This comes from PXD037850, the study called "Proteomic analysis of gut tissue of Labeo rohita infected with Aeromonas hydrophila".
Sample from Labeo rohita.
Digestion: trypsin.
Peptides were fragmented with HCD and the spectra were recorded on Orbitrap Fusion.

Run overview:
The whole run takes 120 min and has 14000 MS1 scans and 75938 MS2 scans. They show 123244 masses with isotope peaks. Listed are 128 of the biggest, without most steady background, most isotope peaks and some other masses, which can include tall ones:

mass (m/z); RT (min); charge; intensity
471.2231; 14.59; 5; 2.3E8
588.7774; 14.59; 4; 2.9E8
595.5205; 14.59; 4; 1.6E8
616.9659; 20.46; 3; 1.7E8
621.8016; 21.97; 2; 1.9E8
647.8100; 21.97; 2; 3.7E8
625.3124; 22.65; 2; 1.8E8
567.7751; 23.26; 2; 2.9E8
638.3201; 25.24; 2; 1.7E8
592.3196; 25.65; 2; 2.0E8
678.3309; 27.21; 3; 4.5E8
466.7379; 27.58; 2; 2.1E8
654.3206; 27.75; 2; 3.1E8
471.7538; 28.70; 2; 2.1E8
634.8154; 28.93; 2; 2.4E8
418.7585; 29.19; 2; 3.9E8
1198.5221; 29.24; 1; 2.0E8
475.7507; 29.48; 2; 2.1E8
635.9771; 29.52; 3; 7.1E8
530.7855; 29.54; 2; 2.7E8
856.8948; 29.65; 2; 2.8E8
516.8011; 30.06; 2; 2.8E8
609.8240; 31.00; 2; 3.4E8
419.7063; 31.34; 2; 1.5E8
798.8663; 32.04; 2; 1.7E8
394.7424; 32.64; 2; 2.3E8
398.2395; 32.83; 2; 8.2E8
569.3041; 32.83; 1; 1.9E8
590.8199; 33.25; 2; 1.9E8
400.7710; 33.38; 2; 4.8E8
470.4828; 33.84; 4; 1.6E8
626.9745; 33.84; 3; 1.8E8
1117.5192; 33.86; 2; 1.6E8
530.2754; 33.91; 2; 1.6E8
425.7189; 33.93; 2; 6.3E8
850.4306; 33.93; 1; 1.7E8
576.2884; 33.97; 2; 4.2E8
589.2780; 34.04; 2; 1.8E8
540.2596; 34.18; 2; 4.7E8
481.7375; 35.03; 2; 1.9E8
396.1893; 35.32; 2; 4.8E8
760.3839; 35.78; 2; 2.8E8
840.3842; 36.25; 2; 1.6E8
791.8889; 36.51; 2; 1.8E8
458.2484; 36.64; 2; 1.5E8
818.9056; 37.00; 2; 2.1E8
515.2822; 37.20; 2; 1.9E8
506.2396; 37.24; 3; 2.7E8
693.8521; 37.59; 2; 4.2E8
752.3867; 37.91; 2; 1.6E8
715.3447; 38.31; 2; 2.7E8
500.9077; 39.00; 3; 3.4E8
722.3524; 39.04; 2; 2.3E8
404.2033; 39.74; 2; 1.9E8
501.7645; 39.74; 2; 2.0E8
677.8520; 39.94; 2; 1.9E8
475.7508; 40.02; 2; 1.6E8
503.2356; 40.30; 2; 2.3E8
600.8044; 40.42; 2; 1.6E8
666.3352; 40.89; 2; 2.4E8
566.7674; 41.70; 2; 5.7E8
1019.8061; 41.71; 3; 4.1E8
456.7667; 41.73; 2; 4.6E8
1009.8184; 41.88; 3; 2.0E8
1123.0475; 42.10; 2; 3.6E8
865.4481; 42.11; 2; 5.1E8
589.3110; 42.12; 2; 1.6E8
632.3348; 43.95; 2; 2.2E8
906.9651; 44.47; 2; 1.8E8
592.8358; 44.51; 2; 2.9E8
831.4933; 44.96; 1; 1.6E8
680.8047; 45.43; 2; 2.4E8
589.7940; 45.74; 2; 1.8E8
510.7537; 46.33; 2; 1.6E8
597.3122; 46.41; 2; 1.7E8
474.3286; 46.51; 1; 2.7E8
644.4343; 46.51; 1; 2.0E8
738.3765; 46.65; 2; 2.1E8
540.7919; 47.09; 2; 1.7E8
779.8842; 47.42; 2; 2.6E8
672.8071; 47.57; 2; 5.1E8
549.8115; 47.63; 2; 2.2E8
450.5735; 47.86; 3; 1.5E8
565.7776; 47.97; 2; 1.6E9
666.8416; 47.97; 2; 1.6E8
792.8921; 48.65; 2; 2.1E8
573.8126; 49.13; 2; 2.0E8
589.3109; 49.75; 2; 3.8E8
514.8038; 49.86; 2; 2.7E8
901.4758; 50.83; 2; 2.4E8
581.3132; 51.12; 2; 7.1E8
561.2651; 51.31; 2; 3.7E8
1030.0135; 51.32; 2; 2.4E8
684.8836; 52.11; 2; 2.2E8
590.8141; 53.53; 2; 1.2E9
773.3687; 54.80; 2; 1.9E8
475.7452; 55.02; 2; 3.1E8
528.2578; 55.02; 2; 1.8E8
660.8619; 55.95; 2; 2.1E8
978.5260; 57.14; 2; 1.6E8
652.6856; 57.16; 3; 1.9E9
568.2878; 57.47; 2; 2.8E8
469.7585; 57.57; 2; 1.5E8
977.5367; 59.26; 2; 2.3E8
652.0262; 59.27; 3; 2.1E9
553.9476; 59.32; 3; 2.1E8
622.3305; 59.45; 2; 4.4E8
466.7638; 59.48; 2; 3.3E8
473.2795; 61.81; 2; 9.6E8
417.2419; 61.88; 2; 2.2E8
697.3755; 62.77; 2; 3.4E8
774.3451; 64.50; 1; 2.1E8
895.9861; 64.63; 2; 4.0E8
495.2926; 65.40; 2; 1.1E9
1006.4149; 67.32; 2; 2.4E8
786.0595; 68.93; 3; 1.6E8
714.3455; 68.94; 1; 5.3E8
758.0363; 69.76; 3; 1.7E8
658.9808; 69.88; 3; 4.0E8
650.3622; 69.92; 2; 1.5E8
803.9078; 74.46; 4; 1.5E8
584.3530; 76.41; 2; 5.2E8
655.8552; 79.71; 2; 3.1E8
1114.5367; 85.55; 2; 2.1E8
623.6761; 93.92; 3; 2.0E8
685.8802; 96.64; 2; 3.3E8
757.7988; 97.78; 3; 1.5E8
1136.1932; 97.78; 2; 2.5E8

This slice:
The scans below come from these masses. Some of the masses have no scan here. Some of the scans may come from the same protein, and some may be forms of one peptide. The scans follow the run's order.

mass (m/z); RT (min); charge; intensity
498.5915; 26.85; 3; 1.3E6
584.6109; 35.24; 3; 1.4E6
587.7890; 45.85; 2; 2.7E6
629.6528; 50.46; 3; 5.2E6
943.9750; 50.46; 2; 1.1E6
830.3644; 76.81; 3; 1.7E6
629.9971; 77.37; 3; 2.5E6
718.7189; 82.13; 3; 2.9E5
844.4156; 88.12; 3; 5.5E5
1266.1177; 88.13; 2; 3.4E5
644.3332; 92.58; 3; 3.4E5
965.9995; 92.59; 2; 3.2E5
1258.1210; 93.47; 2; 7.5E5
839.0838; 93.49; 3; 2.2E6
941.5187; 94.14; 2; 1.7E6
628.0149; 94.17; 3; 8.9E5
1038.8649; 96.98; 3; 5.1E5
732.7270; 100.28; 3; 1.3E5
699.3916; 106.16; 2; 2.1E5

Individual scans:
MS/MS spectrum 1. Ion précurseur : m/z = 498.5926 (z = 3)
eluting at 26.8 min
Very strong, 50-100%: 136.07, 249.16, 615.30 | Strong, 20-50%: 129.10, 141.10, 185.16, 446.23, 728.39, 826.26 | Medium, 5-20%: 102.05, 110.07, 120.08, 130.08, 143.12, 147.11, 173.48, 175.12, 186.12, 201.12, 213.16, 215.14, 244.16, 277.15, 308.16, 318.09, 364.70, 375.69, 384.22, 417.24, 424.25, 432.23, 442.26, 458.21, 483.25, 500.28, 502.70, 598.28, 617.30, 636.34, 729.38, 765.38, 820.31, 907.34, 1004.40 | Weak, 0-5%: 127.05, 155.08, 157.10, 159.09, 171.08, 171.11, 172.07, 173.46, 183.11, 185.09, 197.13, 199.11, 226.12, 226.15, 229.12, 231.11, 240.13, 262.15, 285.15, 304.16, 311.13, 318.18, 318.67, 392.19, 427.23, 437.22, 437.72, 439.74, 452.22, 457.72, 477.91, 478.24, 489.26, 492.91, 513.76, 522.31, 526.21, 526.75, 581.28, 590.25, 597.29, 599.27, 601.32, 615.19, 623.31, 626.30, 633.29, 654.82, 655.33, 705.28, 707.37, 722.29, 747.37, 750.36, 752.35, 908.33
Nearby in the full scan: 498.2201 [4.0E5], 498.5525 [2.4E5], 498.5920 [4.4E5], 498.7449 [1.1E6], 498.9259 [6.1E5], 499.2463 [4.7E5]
Identified fragments: y1 +K at 147.11, y2 +P at 244.16, y4 +PT at 442.26, y6 +GH at 636.34, y6++ at 318.67, y7 +E at 765.38, y8++ +L at 439.74, y11++ +DSD at 598.28, y12++ +I at 654.82, b1 +[Carbamidomethyl]-K at 186.12, b9++ at 526.75, y1-H2O at 129.10, y1-NH3 at 130.08, y2-H2O at 226.15, y4-H2O at 424.25, y7-H2O at 747.37, b2-H2O++ at 141.10, b3-NH3++ at 199.11, b4-H2O at 483.25, precursor-NH3+++ at 492.91, internal-DSD at 318.09, E immonium at 102.05, H immonium at 110.07
Peptide candidates:
1. [Carbamidomethyl]-KIDSDLEGHPTPK: 60%
2. K[Carbamidomethyl]IDSDLEGHPTPK: 30%
Source protein: Leucine-rich repeat-containing protein 23 (ROHU_022979, A0A498MUR7)

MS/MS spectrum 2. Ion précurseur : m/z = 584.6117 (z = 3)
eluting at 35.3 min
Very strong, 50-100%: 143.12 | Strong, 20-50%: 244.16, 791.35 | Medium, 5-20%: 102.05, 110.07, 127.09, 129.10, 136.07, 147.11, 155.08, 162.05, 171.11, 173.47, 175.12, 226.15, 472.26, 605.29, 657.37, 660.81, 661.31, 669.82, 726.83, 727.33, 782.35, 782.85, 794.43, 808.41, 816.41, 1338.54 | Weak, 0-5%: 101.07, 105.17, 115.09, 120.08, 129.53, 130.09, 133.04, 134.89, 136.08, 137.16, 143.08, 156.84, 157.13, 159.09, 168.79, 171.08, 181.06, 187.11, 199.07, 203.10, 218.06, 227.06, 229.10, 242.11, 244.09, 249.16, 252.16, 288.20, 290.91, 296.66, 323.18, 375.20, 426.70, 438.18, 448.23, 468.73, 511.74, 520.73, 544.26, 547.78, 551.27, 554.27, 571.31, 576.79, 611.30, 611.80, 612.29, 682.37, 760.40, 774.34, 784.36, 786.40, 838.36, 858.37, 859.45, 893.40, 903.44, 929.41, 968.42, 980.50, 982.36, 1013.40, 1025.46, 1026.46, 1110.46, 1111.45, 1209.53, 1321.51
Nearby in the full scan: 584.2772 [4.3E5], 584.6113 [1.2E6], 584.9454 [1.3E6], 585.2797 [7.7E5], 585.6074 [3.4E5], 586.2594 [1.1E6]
Identified fragments: y1 +K at 147.11, y2 +P at 244.16, y3 +M at 375.20, y4 +P at 472.26, y6 +GK at 657.37, y7 +H at 794.43, y8 +W at 980.50, y9++ +N at 547.78, y10++ +D at 605.29, y12++ +DQ at 726.83, y13++ +E at 791.35, b2 +GI at 171.11, y1-H2O at 129.10, y1-NH3 at 130.09, y2-H2O at 226.15, y11-NH3++ at 660.81, y13-H2O++ at 782.35, a2 at 143.12, internal-PM at 229.10, internal-DQ at 244.09, internal-HGK at 323.18, internal-NWH at 438.18, Q immonium at 101.07, E immonium at 102.05, H immonium at 110.07, W immonium at 159.09, y11-NH3++ iso1 at 661.31, y12++ iso1 at 727.33, y13-H2O++ iso1 at 782.85
Peptide candidates:
1. GIEDQDNWHGKPMPK: 99%
Source protein: Leucine-rich repeat-containing protein 23 (ROHU_022979, A0A498MUR7)

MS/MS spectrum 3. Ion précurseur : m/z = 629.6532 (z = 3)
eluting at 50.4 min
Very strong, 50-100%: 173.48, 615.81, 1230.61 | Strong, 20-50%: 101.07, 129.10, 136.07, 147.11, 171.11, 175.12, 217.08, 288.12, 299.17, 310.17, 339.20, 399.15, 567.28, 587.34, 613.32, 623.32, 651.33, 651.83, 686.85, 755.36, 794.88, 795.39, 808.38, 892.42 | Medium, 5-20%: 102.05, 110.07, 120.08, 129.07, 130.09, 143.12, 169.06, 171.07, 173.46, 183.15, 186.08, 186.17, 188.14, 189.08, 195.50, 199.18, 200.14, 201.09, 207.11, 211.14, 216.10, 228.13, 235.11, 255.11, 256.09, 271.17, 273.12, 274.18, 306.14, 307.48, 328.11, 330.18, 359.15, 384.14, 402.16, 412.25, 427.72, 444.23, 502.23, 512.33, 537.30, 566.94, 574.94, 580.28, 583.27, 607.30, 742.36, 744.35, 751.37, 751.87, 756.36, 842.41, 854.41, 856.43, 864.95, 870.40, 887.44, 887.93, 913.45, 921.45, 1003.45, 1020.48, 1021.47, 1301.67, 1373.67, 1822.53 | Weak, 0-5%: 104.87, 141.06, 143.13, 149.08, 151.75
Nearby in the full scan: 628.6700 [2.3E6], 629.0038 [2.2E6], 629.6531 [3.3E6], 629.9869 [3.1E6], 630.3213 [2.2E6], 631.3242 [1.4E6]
Identified fragments: y1 +K at 147.11, y2 +Y at 310.17, y4 +NI at 537.30, y6 +SM at 755.36, y7 +H at 892.42, y8 +Q at 1020.48, y9++ +L at 567.28, y10 +P at 1230.61, y10++ at 615.81, y11 +A at 1301.67, y11++ at 651.33, y12++ +A at 686.85, y13++ +E at 751.37, y14++ +S at 794.88, y16++ +GQ at 887.44, b2 +LG at 171.11, b3 +Q at 299.17, y1-H2O at 129.10, y1-NH3 at 130.09, y8-NH3 at 1003.45, y8-NH3++ at 502.23, y10-NH3++ at 607.30, y13-H2O++ at 742.36, a2 at 143.12, a3 at 271.17, internal-GQS-H2O at 255.11, internal-GQS at 273.12, internal-SEA at 288.12, internal-PLQ at 339.20, internal-SEAA at 359.15, internal-GQSE at 402.16, Q immonium at 101.07, E immonium at 102.05, H immonium at 110.07, Y immonium at 136.07, y11++ iso1 at 651.83, y14++ iso1 at 795.39
Peptide candidates:
1. LGQSEAAPLQHSMNIYK: 99%
Source protein: Leucine-rich repeat-containing protein 23 (ROHU_022979, A0A498MUR7)

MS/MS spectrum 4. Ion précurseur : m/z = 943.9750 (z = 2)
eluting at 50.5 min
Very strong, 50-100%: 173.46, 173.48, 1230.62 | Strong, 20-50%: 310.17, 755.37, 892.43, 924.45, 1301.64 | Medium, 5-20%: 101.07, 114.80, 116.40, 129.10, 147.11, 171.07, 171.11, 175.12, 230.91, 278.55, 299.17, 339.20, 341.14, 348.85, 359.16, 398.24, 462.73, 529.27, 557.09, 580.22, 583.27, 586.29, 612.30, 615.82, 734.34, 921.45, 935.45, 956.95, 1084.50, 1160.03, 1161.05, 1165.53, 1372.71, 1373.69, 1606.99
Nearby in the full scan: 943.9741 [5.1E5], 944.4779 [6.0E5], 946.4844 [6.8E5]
The same neutral mass as scan 3, in a different charge state and at about the same time. Shared peaks include scan 3's b3, y1, y2, y6, y7, y10, y10++ and y11.
Identified fragments: y1 +K at 147.11, y2 +Y at 310.17, y6 at 755.37, y7 +H at 892.43, y10 +PLQ at 1230.62, y10++ at 615.82, y11 +A at 1301.64, y12 +A at 1372.71, b2 +LG at 171.11, b3 +Q at 299.17, b6 +SEA at 586.29, y1-H2O at 129.10, precursor-NH3++ at 935.45, internal-PLQ at 339.20, Q immonium at 101.07
Peptide candidates:
1. LGQSEAAPLQHSMNIYK: 99%
Source protein: Leucine-rich repeat-containing protein 23 (ROHU_022979, A0A498MUR7)

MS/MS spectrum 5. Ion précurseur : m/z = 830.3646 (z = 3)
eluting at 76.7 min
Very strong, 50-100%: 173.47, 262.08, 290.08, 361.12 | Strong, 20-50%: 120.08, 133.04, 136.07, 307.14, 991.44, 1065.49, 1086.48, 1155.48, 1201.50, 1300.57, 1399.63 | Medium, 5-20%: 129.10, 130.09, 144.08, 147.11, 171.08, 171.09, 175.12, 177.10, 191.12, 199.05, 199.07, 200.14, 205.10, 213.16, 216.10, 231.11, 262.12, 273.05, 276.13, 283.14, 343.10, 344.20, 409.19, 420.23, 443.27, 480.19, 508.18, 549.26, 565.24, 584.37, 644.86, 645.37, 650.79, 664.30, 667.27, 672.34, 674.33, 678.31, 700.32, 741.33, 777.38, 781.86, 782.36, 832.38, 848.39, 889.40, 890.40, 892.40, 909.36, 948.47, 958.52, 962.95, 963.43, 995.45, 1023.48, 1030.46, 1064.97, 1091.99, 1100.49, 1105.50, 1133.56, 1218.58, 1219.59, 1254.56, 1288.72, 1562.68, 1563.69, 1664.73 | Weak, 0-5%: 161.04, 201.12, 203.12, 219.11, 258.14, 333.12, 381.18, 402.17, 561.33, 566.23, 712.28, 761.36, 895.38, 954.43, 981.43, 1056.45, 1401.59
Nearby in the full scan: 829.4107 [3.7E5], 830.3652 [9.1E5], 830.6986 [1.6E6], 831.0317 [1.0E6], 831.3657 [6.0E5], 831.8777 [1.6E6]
Identified fragments: y1 +K at 147.11, y2 +C[Carbamidomethyl] at 307.14, y3 +L at 420.23, y4 +E at 549.26, y5 +E at 678.31, y6 +V at 777.38, y7 +D at 892.40, y9 +GH at 1086.48, y10 +D at 1201.50, y11 +V at 1300.57, y11++ at 650.79, y12 +V at 1399.63, y12++ at 700.32, y13 +Y at 1562.68, y13++ at 781.86, y14++ +T at 832.38, y15++ +N at 889.40, y16++ +F at 962.95, y17++ +G at 991.44, y18++ +F at 1064.97, y19++ +A at 1100.49, b2 +C[Carbamidomethyl]E at 290.08, b3 +A at 361.12, b4 +F at 508.18, b6 +GF at 712.28, b19++ at 1091.99, y1-H2O at 129.10, y1-NH3 at 130.09, y16-NH3++ at 954.43, y18-NH3++ at 1056.45, b3-H2O at 343.10, b8-H2O at 909.36, a1 at 133.04, a2 at 262.08, a3 at 333.12, a4 at 480.19, internal-FG-CO at 177.10, internal-AF-CO at 191.12, internal-FG at 205.10, internal-NT at 216.10, internal-AF at 219.11, internal-FN at 262.12, internal-AFG at 276.13, F immonium at 120.08, Y immonium at 136.07, y13++ iso1 at 782.36, y13 iso1 at 1563.69
Peptide candidates:
1. C[Carbamidomethyl]EAFGFNTYVVDGHDVEELC[Carbamidomethyl]K: 99%
Source protein: Leucine-rich repeat-containing protein 23 (ROHU_022979, A0A498MUR7)

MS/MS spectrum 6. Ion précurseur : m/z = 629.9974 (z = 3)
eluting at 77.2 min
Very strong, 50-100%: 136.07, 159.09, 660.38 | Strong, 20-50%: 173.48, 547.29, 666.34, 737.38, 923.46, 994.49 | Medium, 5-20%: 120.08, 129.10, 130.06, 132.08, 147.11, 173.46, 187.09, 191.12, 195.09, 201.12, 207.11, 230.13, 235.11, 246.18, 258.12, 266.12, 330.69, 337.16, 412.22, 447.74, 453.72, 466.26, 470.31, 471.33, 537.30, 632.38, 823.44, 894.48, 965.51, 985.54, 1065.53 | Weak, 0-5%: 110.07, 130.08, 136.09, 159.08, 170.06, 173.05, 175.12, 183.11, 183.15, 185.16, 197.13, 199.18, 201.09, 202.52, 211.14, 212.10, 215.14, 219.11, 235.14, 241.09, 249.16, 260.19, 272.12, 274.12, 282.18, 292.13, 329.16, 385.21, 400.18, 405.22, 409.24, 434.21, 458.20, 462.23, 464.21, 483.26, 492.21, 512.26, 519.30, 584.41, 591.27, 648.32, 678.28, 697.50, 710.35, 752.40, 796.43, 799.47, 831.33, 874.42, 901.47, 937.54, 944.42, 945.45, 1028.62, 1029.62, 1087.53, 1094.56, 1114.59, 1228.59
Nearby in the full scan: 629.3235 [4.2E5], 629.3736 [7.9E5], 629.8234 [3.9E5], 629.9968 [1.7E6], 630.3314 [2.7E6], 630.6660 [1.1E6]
Identified fragments: y1 +K at 147.11, y2 +V at 246.18, y3 +Y at 409.24, y4 +G at 466.26, y5 +A at 537.30, y6 +E at 666.34, y7 +A at 737.38, y8 +W at 923.46, y8++ at 462.23, y9 +A at 994.49, y10 +A at 1065.53, y11 +Y at 1228.59, b2 +GH at 195.09, b3 +A at 266.12, b4 +A at 337.16, b5 +P at 434.21, b6 +I at 547.29, b7 +L at 660.38, b7++ at 330.69, b8 +Y at 823.44, b8++ at 412.22, b9 +A at 894.48, b9++ at 447.74, b10 +A at 965.51, b10++ at 483.26, y1-H2O at 129.10, y1-NH3 at 130.08, y8-NH3++ at 453.72, a6 at 519.30, a7 at 632.38, internal-PI-CO at 183.15, internal-AE at 201.09, internal-YA-CO at 207.11, internal-PI at 211.14, internal-AW-CO at 230.13, internal-YA at 235.11, internal-AW at 258.12, internal-AEA at 272.12, internal-API at 282.18, internal-AGY at 292.13, internal-AAW at 329.16, internal-AWAE at 458.20, H immonium at 110.07, Y immonium at 136.07, W immonium at 159.09
Peptide candidates:
1. GHAAPILYAAWAEAGYVK: 99%
Source protein: Leucine-rich repeat-containing protein 23 (ROHU_022979, A0A498MUR7)

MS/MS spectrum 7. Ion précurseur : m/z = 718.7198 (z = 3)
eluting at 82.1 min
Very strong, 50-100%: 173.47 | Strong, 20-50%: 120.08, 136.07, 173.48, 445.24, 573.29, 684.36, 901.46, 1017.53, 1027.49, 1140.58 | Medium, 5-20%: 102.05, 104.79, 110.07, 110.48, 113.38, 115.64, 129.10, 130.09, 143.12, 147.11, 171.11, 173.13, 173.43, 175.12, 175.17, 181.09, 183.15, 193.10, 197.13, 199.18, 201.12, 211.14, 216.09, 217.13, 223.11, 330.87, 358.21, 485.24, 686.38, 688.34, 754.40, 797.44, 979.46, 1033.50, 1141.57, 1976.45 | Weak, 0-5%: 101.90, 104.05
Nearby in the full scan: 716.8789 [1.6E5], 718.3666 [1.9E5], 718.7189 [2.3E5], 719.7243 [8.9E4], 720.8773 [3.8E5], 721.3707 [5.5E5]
Identified fragments: y1 +K at 147.11, y3 +PN at 358.21, y4 +S at 445.24, y5 +Q at 573.29, y6 +I at 686.38, y8 +SQ at 901.46, b6 at 684.36, b7 +I at 797.44, b9 +N[Deamidated]D at 1027.49, b10 +L at 1140.58, y1-H2O at 129.10, y1-NH3 at 130.09, E immonium at 102.05
Peptide candidates:
1. DRAEVLIN[Deamidated]DLLSQIQSPNK: 90%
Source protein: Leucine-rich repeat-containing protein 23 (ROHU_022979, A0A498MUR7)

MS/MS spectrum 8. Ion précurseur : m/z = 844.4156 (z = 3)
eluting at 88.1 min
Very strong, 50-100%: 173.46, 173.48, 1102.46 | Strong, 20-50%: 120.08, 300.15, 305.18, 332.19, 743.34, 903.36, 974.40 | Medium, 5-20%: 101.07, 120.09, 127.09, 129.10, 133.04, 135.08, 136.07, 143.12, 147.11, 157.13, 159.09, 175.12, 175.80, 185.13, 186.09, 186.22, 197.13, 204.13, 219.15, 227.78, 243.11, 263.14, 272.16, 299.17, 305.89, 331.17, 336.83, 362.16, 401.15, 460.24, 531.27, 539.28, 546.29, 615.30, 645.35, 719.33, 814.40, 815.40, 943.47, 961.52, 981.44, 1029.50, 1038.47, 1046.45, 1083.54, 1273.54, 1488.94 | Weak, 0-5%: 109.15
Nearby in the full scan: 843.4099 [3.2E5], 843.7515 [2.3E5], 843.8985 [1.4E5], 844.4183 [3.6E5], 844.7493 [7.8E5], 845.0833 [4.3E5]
Identified fragments: y1 +K at 147.11, y2 +G at 204.13, y3 +T at 305.18, y5 +AY at 539.28, y7 +GM[Oxidation] at 743.34, y8 +C[Carbamidomethyl] at 903.36, y9 +A at 974.40, y11 +GA at 1102.46, b2 +LA at 185.13, b3 +F at 332.19, b5 +VD at 546.29, b6 +V at 645.35, y1-H2O at 129.10, y10-CH4SO at 981.44, b10-H2O at 943.47, a2 at 157.13, internal-GQG at 243.11, internal-VAT at 272.16, internal-LGQ at 299.17, Q immonium at 101.07, F immonium at 120.08, C(cam) immonium at 133.04, Y immonium at 136.07
Peptide candidates:
1. LAFVDVATGSLGQGLGAAC[Carbamidomethyl]GM[Oxidation]AYTGK: 90%
Source protein: Leucine-rich repeat-containing protein 23 (ROHU_022979, A0A498MUR7)

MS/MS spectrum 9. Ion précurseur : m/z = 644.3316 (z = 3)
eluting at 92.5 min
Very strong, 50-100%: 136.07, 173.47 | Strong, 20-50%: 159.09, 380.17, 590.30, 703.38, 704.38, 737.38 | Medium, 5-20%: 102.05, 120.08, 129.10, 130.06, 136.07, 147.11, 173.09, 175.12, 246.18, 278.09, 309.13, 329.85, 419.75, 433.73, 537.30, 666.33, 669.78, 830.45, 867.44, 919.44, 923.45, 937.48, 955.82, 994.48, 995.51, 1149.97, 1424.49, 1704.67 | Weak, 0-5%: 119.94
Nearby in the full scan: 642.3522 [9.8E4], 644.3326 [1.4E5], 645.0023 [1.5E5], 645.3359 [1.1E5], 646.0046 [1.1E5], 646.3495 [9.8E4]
Compared with scan 6, this peptide measures about 43.00 Da heavier. Recurring here: that scan's y1, y2, y5, y6, y7, y8 and y9. Shifted by that mass, divided by the ion's charge: that scan's b3 to 309.13, b4 to 380.17, b6 to 590.30, b7 to 703.38, b8++ to 433.73.
Identified fragments: y1 +K at 147.11, y2 +V at 246.18, y5 +AGY at 537.30, y6 +E at 666.33, y7 +A at 737.38, y8 +W at 923.45, y9 +A at 994.48, b3 +[Carbamyl]-GHA at 309.13, b4 +A at 380.17, b6 +PI at 590.30, b7 +L at 703.38, b8++ +Y at 433.73, b9 +A at 937.48, y1-H2O at 129.10, E immonium at 102.05, Y immonium at 136.07, W immonium at 159.09
Peptide candidates:
1. [Carbamyl]-GHAAPILYAAWAEAGYVK: 85%
2. anything else: 15%
Source protein: Leucine-rich repeat-containing protein 23 (ROHU_022979, A0A498MUR7)

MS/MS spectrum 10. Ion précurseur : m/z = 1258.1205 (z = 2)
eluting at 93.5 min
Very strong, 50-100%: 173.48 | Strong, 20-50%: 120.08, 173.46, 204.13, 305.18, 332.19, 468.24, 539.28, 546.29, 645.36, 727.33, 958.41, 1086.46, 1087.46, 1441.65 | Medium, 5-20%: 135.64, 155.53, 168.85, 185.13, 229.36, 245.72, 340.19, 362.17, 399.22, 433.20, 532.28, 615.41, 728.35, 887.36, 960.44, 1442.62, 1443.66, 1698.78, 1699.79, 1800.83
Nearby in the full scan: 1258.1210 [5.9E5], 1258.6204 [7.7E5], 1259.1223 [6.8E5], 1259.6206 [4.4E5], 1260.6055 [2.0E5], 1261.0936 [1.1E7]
Relative to scan 8, the neutral mass is about 16.00 Da lighter. The peaks in common include that scan's b2, b3, b5, b6, y2, y3 and y5. Shifted by that mass: that scan's y7 to 727.33, y8 to 887.36, y9 to 958.41, y11 to 1086.46.
Identified fragments: y2 +GK at 204.13, y3 +T at 305.18, y4 +Y at 468.24, y5 +A at 539.28, y7 +GM at 727.33, y8 +C[Carbamidomethyl] at 887.36, y9 +A at 958.41, y11 +GA at 1086.46, y15 at 1441.65, y18 +GSL at 1698.78, b2 +LA at 185.13, b3 +F at 332.19, b5 +VD at 546.29, b6 +V at 645.36, internal-FVD at 362.17, F immonium at 120.08, y11 iso1 at 1087.46, y18 iso1 at 1699.79
Peptide candidates:
1. LAFVDVATGSLGQGLGAAC[Carbamidomethyl]GMAYTGK: 99%
Source protein: Leucine-rich repeat-containing protein 23 (ROHU_022979, A0A498MUR7)

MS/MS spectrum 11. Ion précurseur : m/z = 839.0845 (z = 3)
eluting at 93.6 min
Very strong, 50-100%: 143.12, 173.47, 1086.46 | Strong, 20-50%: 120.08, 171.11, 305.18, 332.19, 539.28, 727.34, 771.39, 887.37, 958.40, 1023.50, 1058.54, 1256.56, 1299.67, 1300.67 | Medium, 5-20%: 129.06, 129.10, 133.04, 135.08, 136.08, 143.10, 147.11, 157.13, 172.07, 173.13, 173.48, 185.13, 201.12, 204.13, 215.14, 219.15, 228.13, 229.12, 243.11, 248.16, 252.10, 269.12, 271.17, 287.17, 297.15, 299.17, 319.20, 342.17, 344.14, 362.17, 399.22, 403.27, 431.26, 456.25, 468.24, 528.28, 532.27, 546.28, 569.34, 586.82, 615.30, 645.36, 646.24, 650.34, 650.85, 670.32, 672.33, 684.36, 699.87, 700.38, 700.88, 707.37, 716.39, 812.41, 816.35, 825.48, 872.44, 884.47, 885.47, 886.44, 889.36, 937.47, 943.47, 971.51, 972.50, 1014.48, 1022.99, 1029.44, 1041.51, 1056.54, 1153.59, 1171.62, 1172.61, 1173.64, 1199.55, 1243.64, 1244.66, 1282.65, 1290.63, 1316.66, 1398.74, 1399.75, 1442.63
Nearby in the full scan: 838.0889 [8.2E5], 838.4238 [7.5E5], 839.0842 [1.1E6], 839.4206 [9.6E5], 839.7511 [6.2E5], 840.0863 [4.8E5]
Same neutral mass as scan 10, at another charge and at about the same time. The peaks in common include that scan's y2, y3, y4, y5, y7, y8, y9 and y11.
Identified fragments: y1 +K at 147.11, y2 +G at 204.13, y3 +T at 305.18, y4 +Y at 468.24, y5 +A at 539.28, y6 +M at 670.32, y7 +G at 727.34, y8 +C[Carbamidomethyl] at 887.37, y9 +A at 958.40, y10 +A at 1029.44, y11 +G at 1086.46, y12 +L at 1199.55, y13 +G at 1256.56, b2 +LA at 185.13, b3 +F at 332.19, b4 +V at 431.26, b5 +D at 546.28, b6 +V at 645.36, b7 +A at 716.39, b14 at 1316.66, y1-H2O at 129.10, y3-H2O at 287.17, b5-H2O at 528.28, b10-H2O at 943.47, a2 at 157.13, a4 at 403.27, internal-GLG at 228.13, internal-GQG at 243.11, internal-LGQ at 299.17, internal-FVD at 362.17, F immonium at 120.08, C(cam) immonium at 133.04, Y immonium at 136.08
Peptide candidates:
1. LAFVDVATGSLGQGLGAAC[Carbamidomethyl]GMAYTGK: 99%
Source protein: Leucine-rich repeat-containing protein 23 (ROHU_022979, A0A498MUR7)

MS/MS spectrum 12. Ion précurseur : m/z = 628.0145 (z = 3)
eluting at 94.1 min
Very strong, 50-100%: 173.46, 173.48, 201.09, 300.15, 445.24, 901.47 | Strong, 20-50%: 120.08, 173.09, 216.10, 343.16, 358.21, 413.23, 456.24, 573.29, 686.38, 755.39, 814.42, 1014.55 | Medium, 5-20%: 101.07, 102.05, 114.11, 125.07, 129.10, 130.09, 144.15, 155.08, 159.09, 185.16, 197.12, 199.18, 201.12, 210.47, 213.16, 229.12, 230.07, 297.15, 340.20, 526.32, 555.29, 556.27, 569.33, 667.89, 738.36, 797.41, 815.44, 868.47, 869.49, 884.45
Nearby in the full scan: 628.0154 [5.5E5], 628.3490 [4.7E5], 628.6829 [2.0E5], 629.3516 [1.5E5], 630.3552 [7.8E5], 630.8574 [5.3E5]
Compared with scan 7, this peptide measures about 272.12 Da lighter. Shared peaks include scan 7's y3, y4, y5, y6 and y8. Moved by the same mass: scan 7's b9 to 755.39 (b7 here), b10 to 868.47 (b8 here).
Identified fragments: y3 +PNK at 358.21, y4 +S at 445.24, y5 +Q at 573.29, y6 +I at 686.38, y8 +SQ at 901.47, y9 +L at 1014.55, b2 +AE at 201.09, b3 +V at 300.15, b4 +L at 413.23, b5 +I at 526.32, b7 +ND at 755.39, b8 +L at 868.47, y1-H2O at 129.10, y1-NH3 at 130.09, y3-H2O at 340.20, y5-NH3 at 556.27, y7-NH3 at 797.41, b7-NH3 at 738.36, a2 at 173.09, internal-VL-CO at 185.16, internal-LS at 201.12, internal-VL at 213.16, internal-SQ at 216.10, internal-EV at 229.12, internal-ND at 230.07, internal-IND at 343.16, internal-LIND at 456.24, Q immonium at 101.07, E immonium at 102.05
Peptide candidates:
1. AEVLINDLLSQIQSPNK: 99%
Source protein: Leucine-rich repeat-containing protein 23 (ROHU_022979, A0A498MUR7)

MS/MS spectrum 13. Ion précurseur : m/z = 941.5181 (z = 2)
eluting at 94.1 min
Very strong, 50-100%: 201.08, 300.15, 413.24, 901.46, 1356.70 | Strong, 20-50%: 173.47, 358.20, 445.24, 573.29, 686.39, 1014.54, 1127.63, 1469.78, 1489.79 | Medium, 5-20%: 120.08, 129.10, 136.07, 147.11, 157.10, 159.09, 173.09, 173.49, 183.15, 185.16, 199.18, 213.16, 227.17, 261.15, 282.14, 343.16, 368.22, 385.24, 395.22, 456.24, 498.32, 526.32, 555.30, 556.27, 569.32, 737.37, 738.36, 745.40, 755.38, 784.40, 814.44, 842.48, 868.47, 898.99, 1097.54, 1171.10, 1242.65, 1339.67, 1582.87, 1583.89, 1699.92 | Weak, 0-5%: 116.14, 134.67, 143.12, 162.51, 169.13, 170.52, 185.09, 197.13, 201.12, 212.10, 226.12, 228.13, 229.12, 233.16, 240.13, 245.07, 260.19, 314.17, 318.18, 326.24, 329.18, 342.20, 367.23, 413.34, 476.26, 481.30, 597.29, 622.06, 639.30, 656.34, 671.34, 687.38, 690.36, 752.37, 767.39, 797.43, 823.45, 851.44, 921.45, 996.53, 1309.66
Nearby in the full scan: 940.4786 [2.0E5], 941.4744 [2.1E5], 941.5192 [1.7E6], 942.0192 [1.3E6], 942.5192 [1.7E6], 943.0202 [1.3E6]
Same neutral mass as scan 12, at another charge and at about the same time. Recurring here: scan 12's b7, b8, y3, y4, y5, y6, y8 and y9.
Identified fragments: y1 +K at 147.11, y2 +N at 261.15, y3 +P at 358.20, y4 +S at 445.24, y5 +Q at 573.29, y6 +I at 686.39, y7 +Q at 814.44, y8 +S at 901.46, y9 +L at 1014.54, y10 +L at 1127.63, y11 +D at 1242.65, y12 +N at 1356.70, y13 +I at 1469.78, y14 +L at 1582.87, b2 +AE at 201.08, b3 +V at 300.15, b4 +L at 413.24, b5 +I at 526.32, b7 +ND at 755.38, b8 +L at 868.47, y1-H2O at 129.10, y5-NH3 at 556.27, y9-H2O at 996.53, y12-NH3 at 1339.67, b3-H2O at 282.14, b4-H2O at 395.22, b7-H2O at 737.37, b7-NH3 at 738.36, b8-NH3 at 851.44, a2 at 173.09, a4 at 385.24, a5 at 498.32, internal-SP-CO at 157.10, internal-SP at 185.09, internal-VL-CO at 185.16, internal-LI-CO at 199.18, internal-LS at 201.12, internal-PN at 212.10, internal-VL at 213.16, internal-LI at 227.17, internal-IN at 228.13, internal-EV at 229.12, internal-VLI at 326.24, internal-EVL at 342.20, internal-IND at 343.16, internal-LIND at 456.24
Peptide candidates:
1. AEVLINDLLSQIQSPNK: 99%
Source protein: Leucine-rich repeat-containing protein 23 (ROHU_022979, A0A498MUR7)

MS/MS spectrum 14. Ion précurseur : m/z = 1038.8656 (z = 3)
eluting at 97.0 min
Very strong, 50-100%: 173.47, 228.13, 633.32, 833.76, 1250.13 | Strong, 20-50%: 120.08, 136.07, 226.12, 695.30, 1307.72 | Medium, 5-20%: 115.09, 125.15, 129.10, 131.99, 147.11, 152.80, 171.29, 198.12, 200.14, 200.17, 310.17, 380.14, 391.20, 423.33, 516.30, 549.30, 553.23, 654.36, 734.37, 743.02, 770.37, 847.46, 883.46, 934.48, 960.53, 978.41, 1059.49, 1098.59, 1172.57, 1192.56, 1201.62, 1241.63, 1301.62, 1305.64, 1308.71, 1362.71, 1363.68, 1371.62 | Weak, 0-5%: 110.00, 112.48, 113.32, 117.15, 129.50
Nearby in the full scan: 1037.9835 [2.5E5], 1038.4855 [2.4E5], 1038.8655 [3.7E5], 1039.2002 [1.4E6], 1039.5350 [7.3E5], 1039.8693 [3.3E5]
Identified fragments: y1 +K at 147.11, y2 +Y at 310.17, y5 +PPE at 633.32, y6 +T at 734.37, y7 +L at 847.46, y8 +L at 960.53, y9++ +H at 549.30, y11 +PI at 1307.72, y11++ at 654.36, y22++ at 1201.62, y23++ +P at 1250.13, y25++ +PQ at 1362.71, b2 +[Carbamyl]-AL at 228.13, b3 +Y at 391.20, b23++ at 1241.63, y1-H2O at 129.10, y24-NH3++ at 1305.64, a2 at 200.14, internal-PQ-CO at 198.12, internal-PQ at 226.12, Y immonium at 136.07
Peptide candidates:
1. [Carbamyl]-ALYPQPPNEDAAPADLTPIHLLTPPEYK: 35%
2. anything else: 65%
Source protein: Leucine-rich repeat-containing protein 23 (ROHU_022979, A0A498MUR7), if the peptide is right

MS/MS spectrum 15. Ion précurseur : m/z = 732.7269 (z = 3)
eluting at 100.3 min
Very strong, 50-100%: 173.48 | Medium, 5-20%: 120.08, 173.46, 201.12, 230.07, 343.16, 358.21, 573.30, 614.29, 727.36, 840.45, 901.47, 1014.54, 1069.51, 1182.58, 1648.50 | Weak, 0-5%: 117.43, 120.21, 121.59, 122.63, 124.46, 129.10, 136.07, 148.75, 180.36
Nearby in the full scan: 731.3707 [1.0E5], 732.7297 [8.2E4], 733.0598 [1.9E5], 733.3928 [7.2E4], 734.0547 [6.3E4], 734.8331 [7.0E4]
Identified fragments: y3 +PNK at 358.21, y5 +QS at 573.30, y8 +SQI at 901.47, y9 +L at 1014.54, b5 at 614.29, b6 +L at 727.36, b7 +I at 840.45, b9 +ND at 1069.51, b10 +L at 1182.58, y1-H2O at 129.10, internal-IND at 343.16
Peptide candidates:
1. [Carbamyl]-DRAEVLINDLLSQIQSPNK: 30%
2. anything else: 70%
Source protein: Leucine-rich repeat-containing protein 23 (ROHU_022979, A0A498MUR7), if the peptide is right

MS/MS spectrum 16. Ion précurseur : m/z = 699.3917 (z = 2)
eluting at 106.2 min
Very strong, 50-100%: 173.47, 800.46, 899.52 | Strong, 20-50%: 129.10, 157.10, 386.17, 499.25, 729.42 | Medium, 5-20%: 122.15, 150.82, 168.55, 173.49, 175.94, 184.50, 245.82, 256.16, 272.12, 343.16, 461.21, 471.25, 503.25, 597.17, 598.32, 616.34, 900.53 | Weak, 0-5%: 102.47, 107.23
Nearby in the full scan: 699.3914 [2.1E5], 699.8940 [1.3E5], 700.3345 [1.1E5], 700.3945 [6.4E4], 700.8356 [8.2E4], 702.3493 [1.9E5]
Identified fragments: y4 at 503.25, y5 +L at 616.34, y6 +I at 729.42, y7 +A at 800.46, y8 +V at 899.52, b1 +[Carbamyl]-L at 157.10, b2 +D at 272.12, b3 +N at 386.17, b4 +L at 499.25, b5 +V at 598.32, a1 at 129.10, a4 at 471.25, internal-DNL at 343.16
Peptide candidates:
1. [Carbamyl]-LDNLVAILDVNR: 85%
2. anything else: 15%
Source protein: Leucine-rich repeat-containing protein 23 (ROHU_022979, A0A498MUR7)

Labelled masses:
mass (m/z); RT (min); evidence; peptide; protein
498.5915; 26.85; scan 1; [Carbamidomethyl]-KIDSDLEGHPTPK (site uncertain); Leucine-rich repeat-containing protein 23 (A0A498MUR7)
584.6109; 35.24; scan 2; GIEDQDNWHGKPMPK; Leucine-rich repeat-containing protein 23 (A0A498MUR7)
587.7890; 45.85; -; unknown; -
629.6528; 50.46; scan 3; LGQSEAAPLQHSMNIYK; Leucine-rich repeat-containing protein 23 (A0A498MUR7)
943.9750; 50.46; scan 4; LGQSEAAPLQHSMNIYK; Leucine-rich repeat-containing protein 23 (A0A498MUR7)
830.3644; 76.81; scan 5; C[Carbamidomethyl]EAFGFNTYVVDGHDVEELC[Carbamidomethyl]K; Leucine-rich repeat-containing protein 23 (A0A498MUR7)
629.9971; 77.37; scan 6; GHAAPILYAAWAEAGYVK; Leucine-rich repeat-containing protein 23 (A0A498MUR7)
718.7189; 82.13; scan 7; DRAEVLIN[Deamidated]DLLSQIQSPNK; Leucine-rich repeat-containing protein 23 (A0A498MUR7)
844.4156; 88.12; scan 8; LAFVDVATGSLGQGLGAAC[Carbamidomethyl]GM[Oxidation]AYTGK; Leucine-rich repeat-containing protein 23 (A0A498MUR7)
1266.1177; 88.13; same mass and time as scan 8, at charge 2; LAFVDVATGSLGQGLGAAC[Carbamidomethyl]GM[Oxidation]AYTGK; Leucine-rich repeat-containing protein 23 (A0A498MUR7)
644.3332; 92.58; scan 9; [Carbamyl]-GHAAPILYAAWAEAGYVK; Leucine-rich repeat-containing protein 23 (A0A498MUR7)
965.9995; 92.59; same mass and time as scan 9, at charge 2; [Carbamyl]-GHAAPILYAAWAEAGYVK; Leucine-rich repeat-containing protein 23 (A0A498MUR7)
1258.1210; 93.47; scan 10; LAFVDVATGSLGQGLGAAC[Carbamidomethyl]GMAYTGK; Leucine-rich repeat-containing protein 23 (A0A498MUR7)
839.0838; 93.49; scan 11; LAFVDVATGSLGQGLGAAC[Carbamidomethyl]GMAYTGK; Leucine-rich repeat-containing protein 23 (A0A498MUR7)
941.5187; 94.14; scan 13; AEVLINDLLSQIQSPNK; Leucine-rich repeat-containing protein 23 (A0A498MUR7)
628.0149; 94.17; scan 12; AEVLINDLLSQIQSPNK; Leucine-rich repeat-containing protein 23 (A0A498MUR7)
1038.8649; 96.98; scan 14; [Carbamyl]-ALYPQPPNEDAAPADLTPIHLLTPPEYK (only a guess); Leucine-rich repeat-containing protein 23 (A0A498MUR7), if the peptide is right
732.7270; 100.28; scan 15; [Carbamyl]-DRAEVLINDLLSQIQSPNK (only a guess); Leucine-rich repeat-containing protein 23 (A0A498MUR7), if the peptide is right
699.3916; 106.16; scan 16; [Carbamyl]-LDNLVAILDVNR; Leucine-rich repeat-containing protein 23 (A0A498MUR7)

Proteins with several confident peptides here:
- Scans 1, 2, 3, 4, 5, 6, 7, 8, 9, 10, 11, 12, 13 and 16: 9 peptides of Leucine-rich repeat-containing protein 23 (ROHU_022979, A0A498MUR7). These scans cover residues 333-350, 359-397, 432-460, 463-483 and 510-543 of its 883 residues. Scans 14 and 15 may belong here too.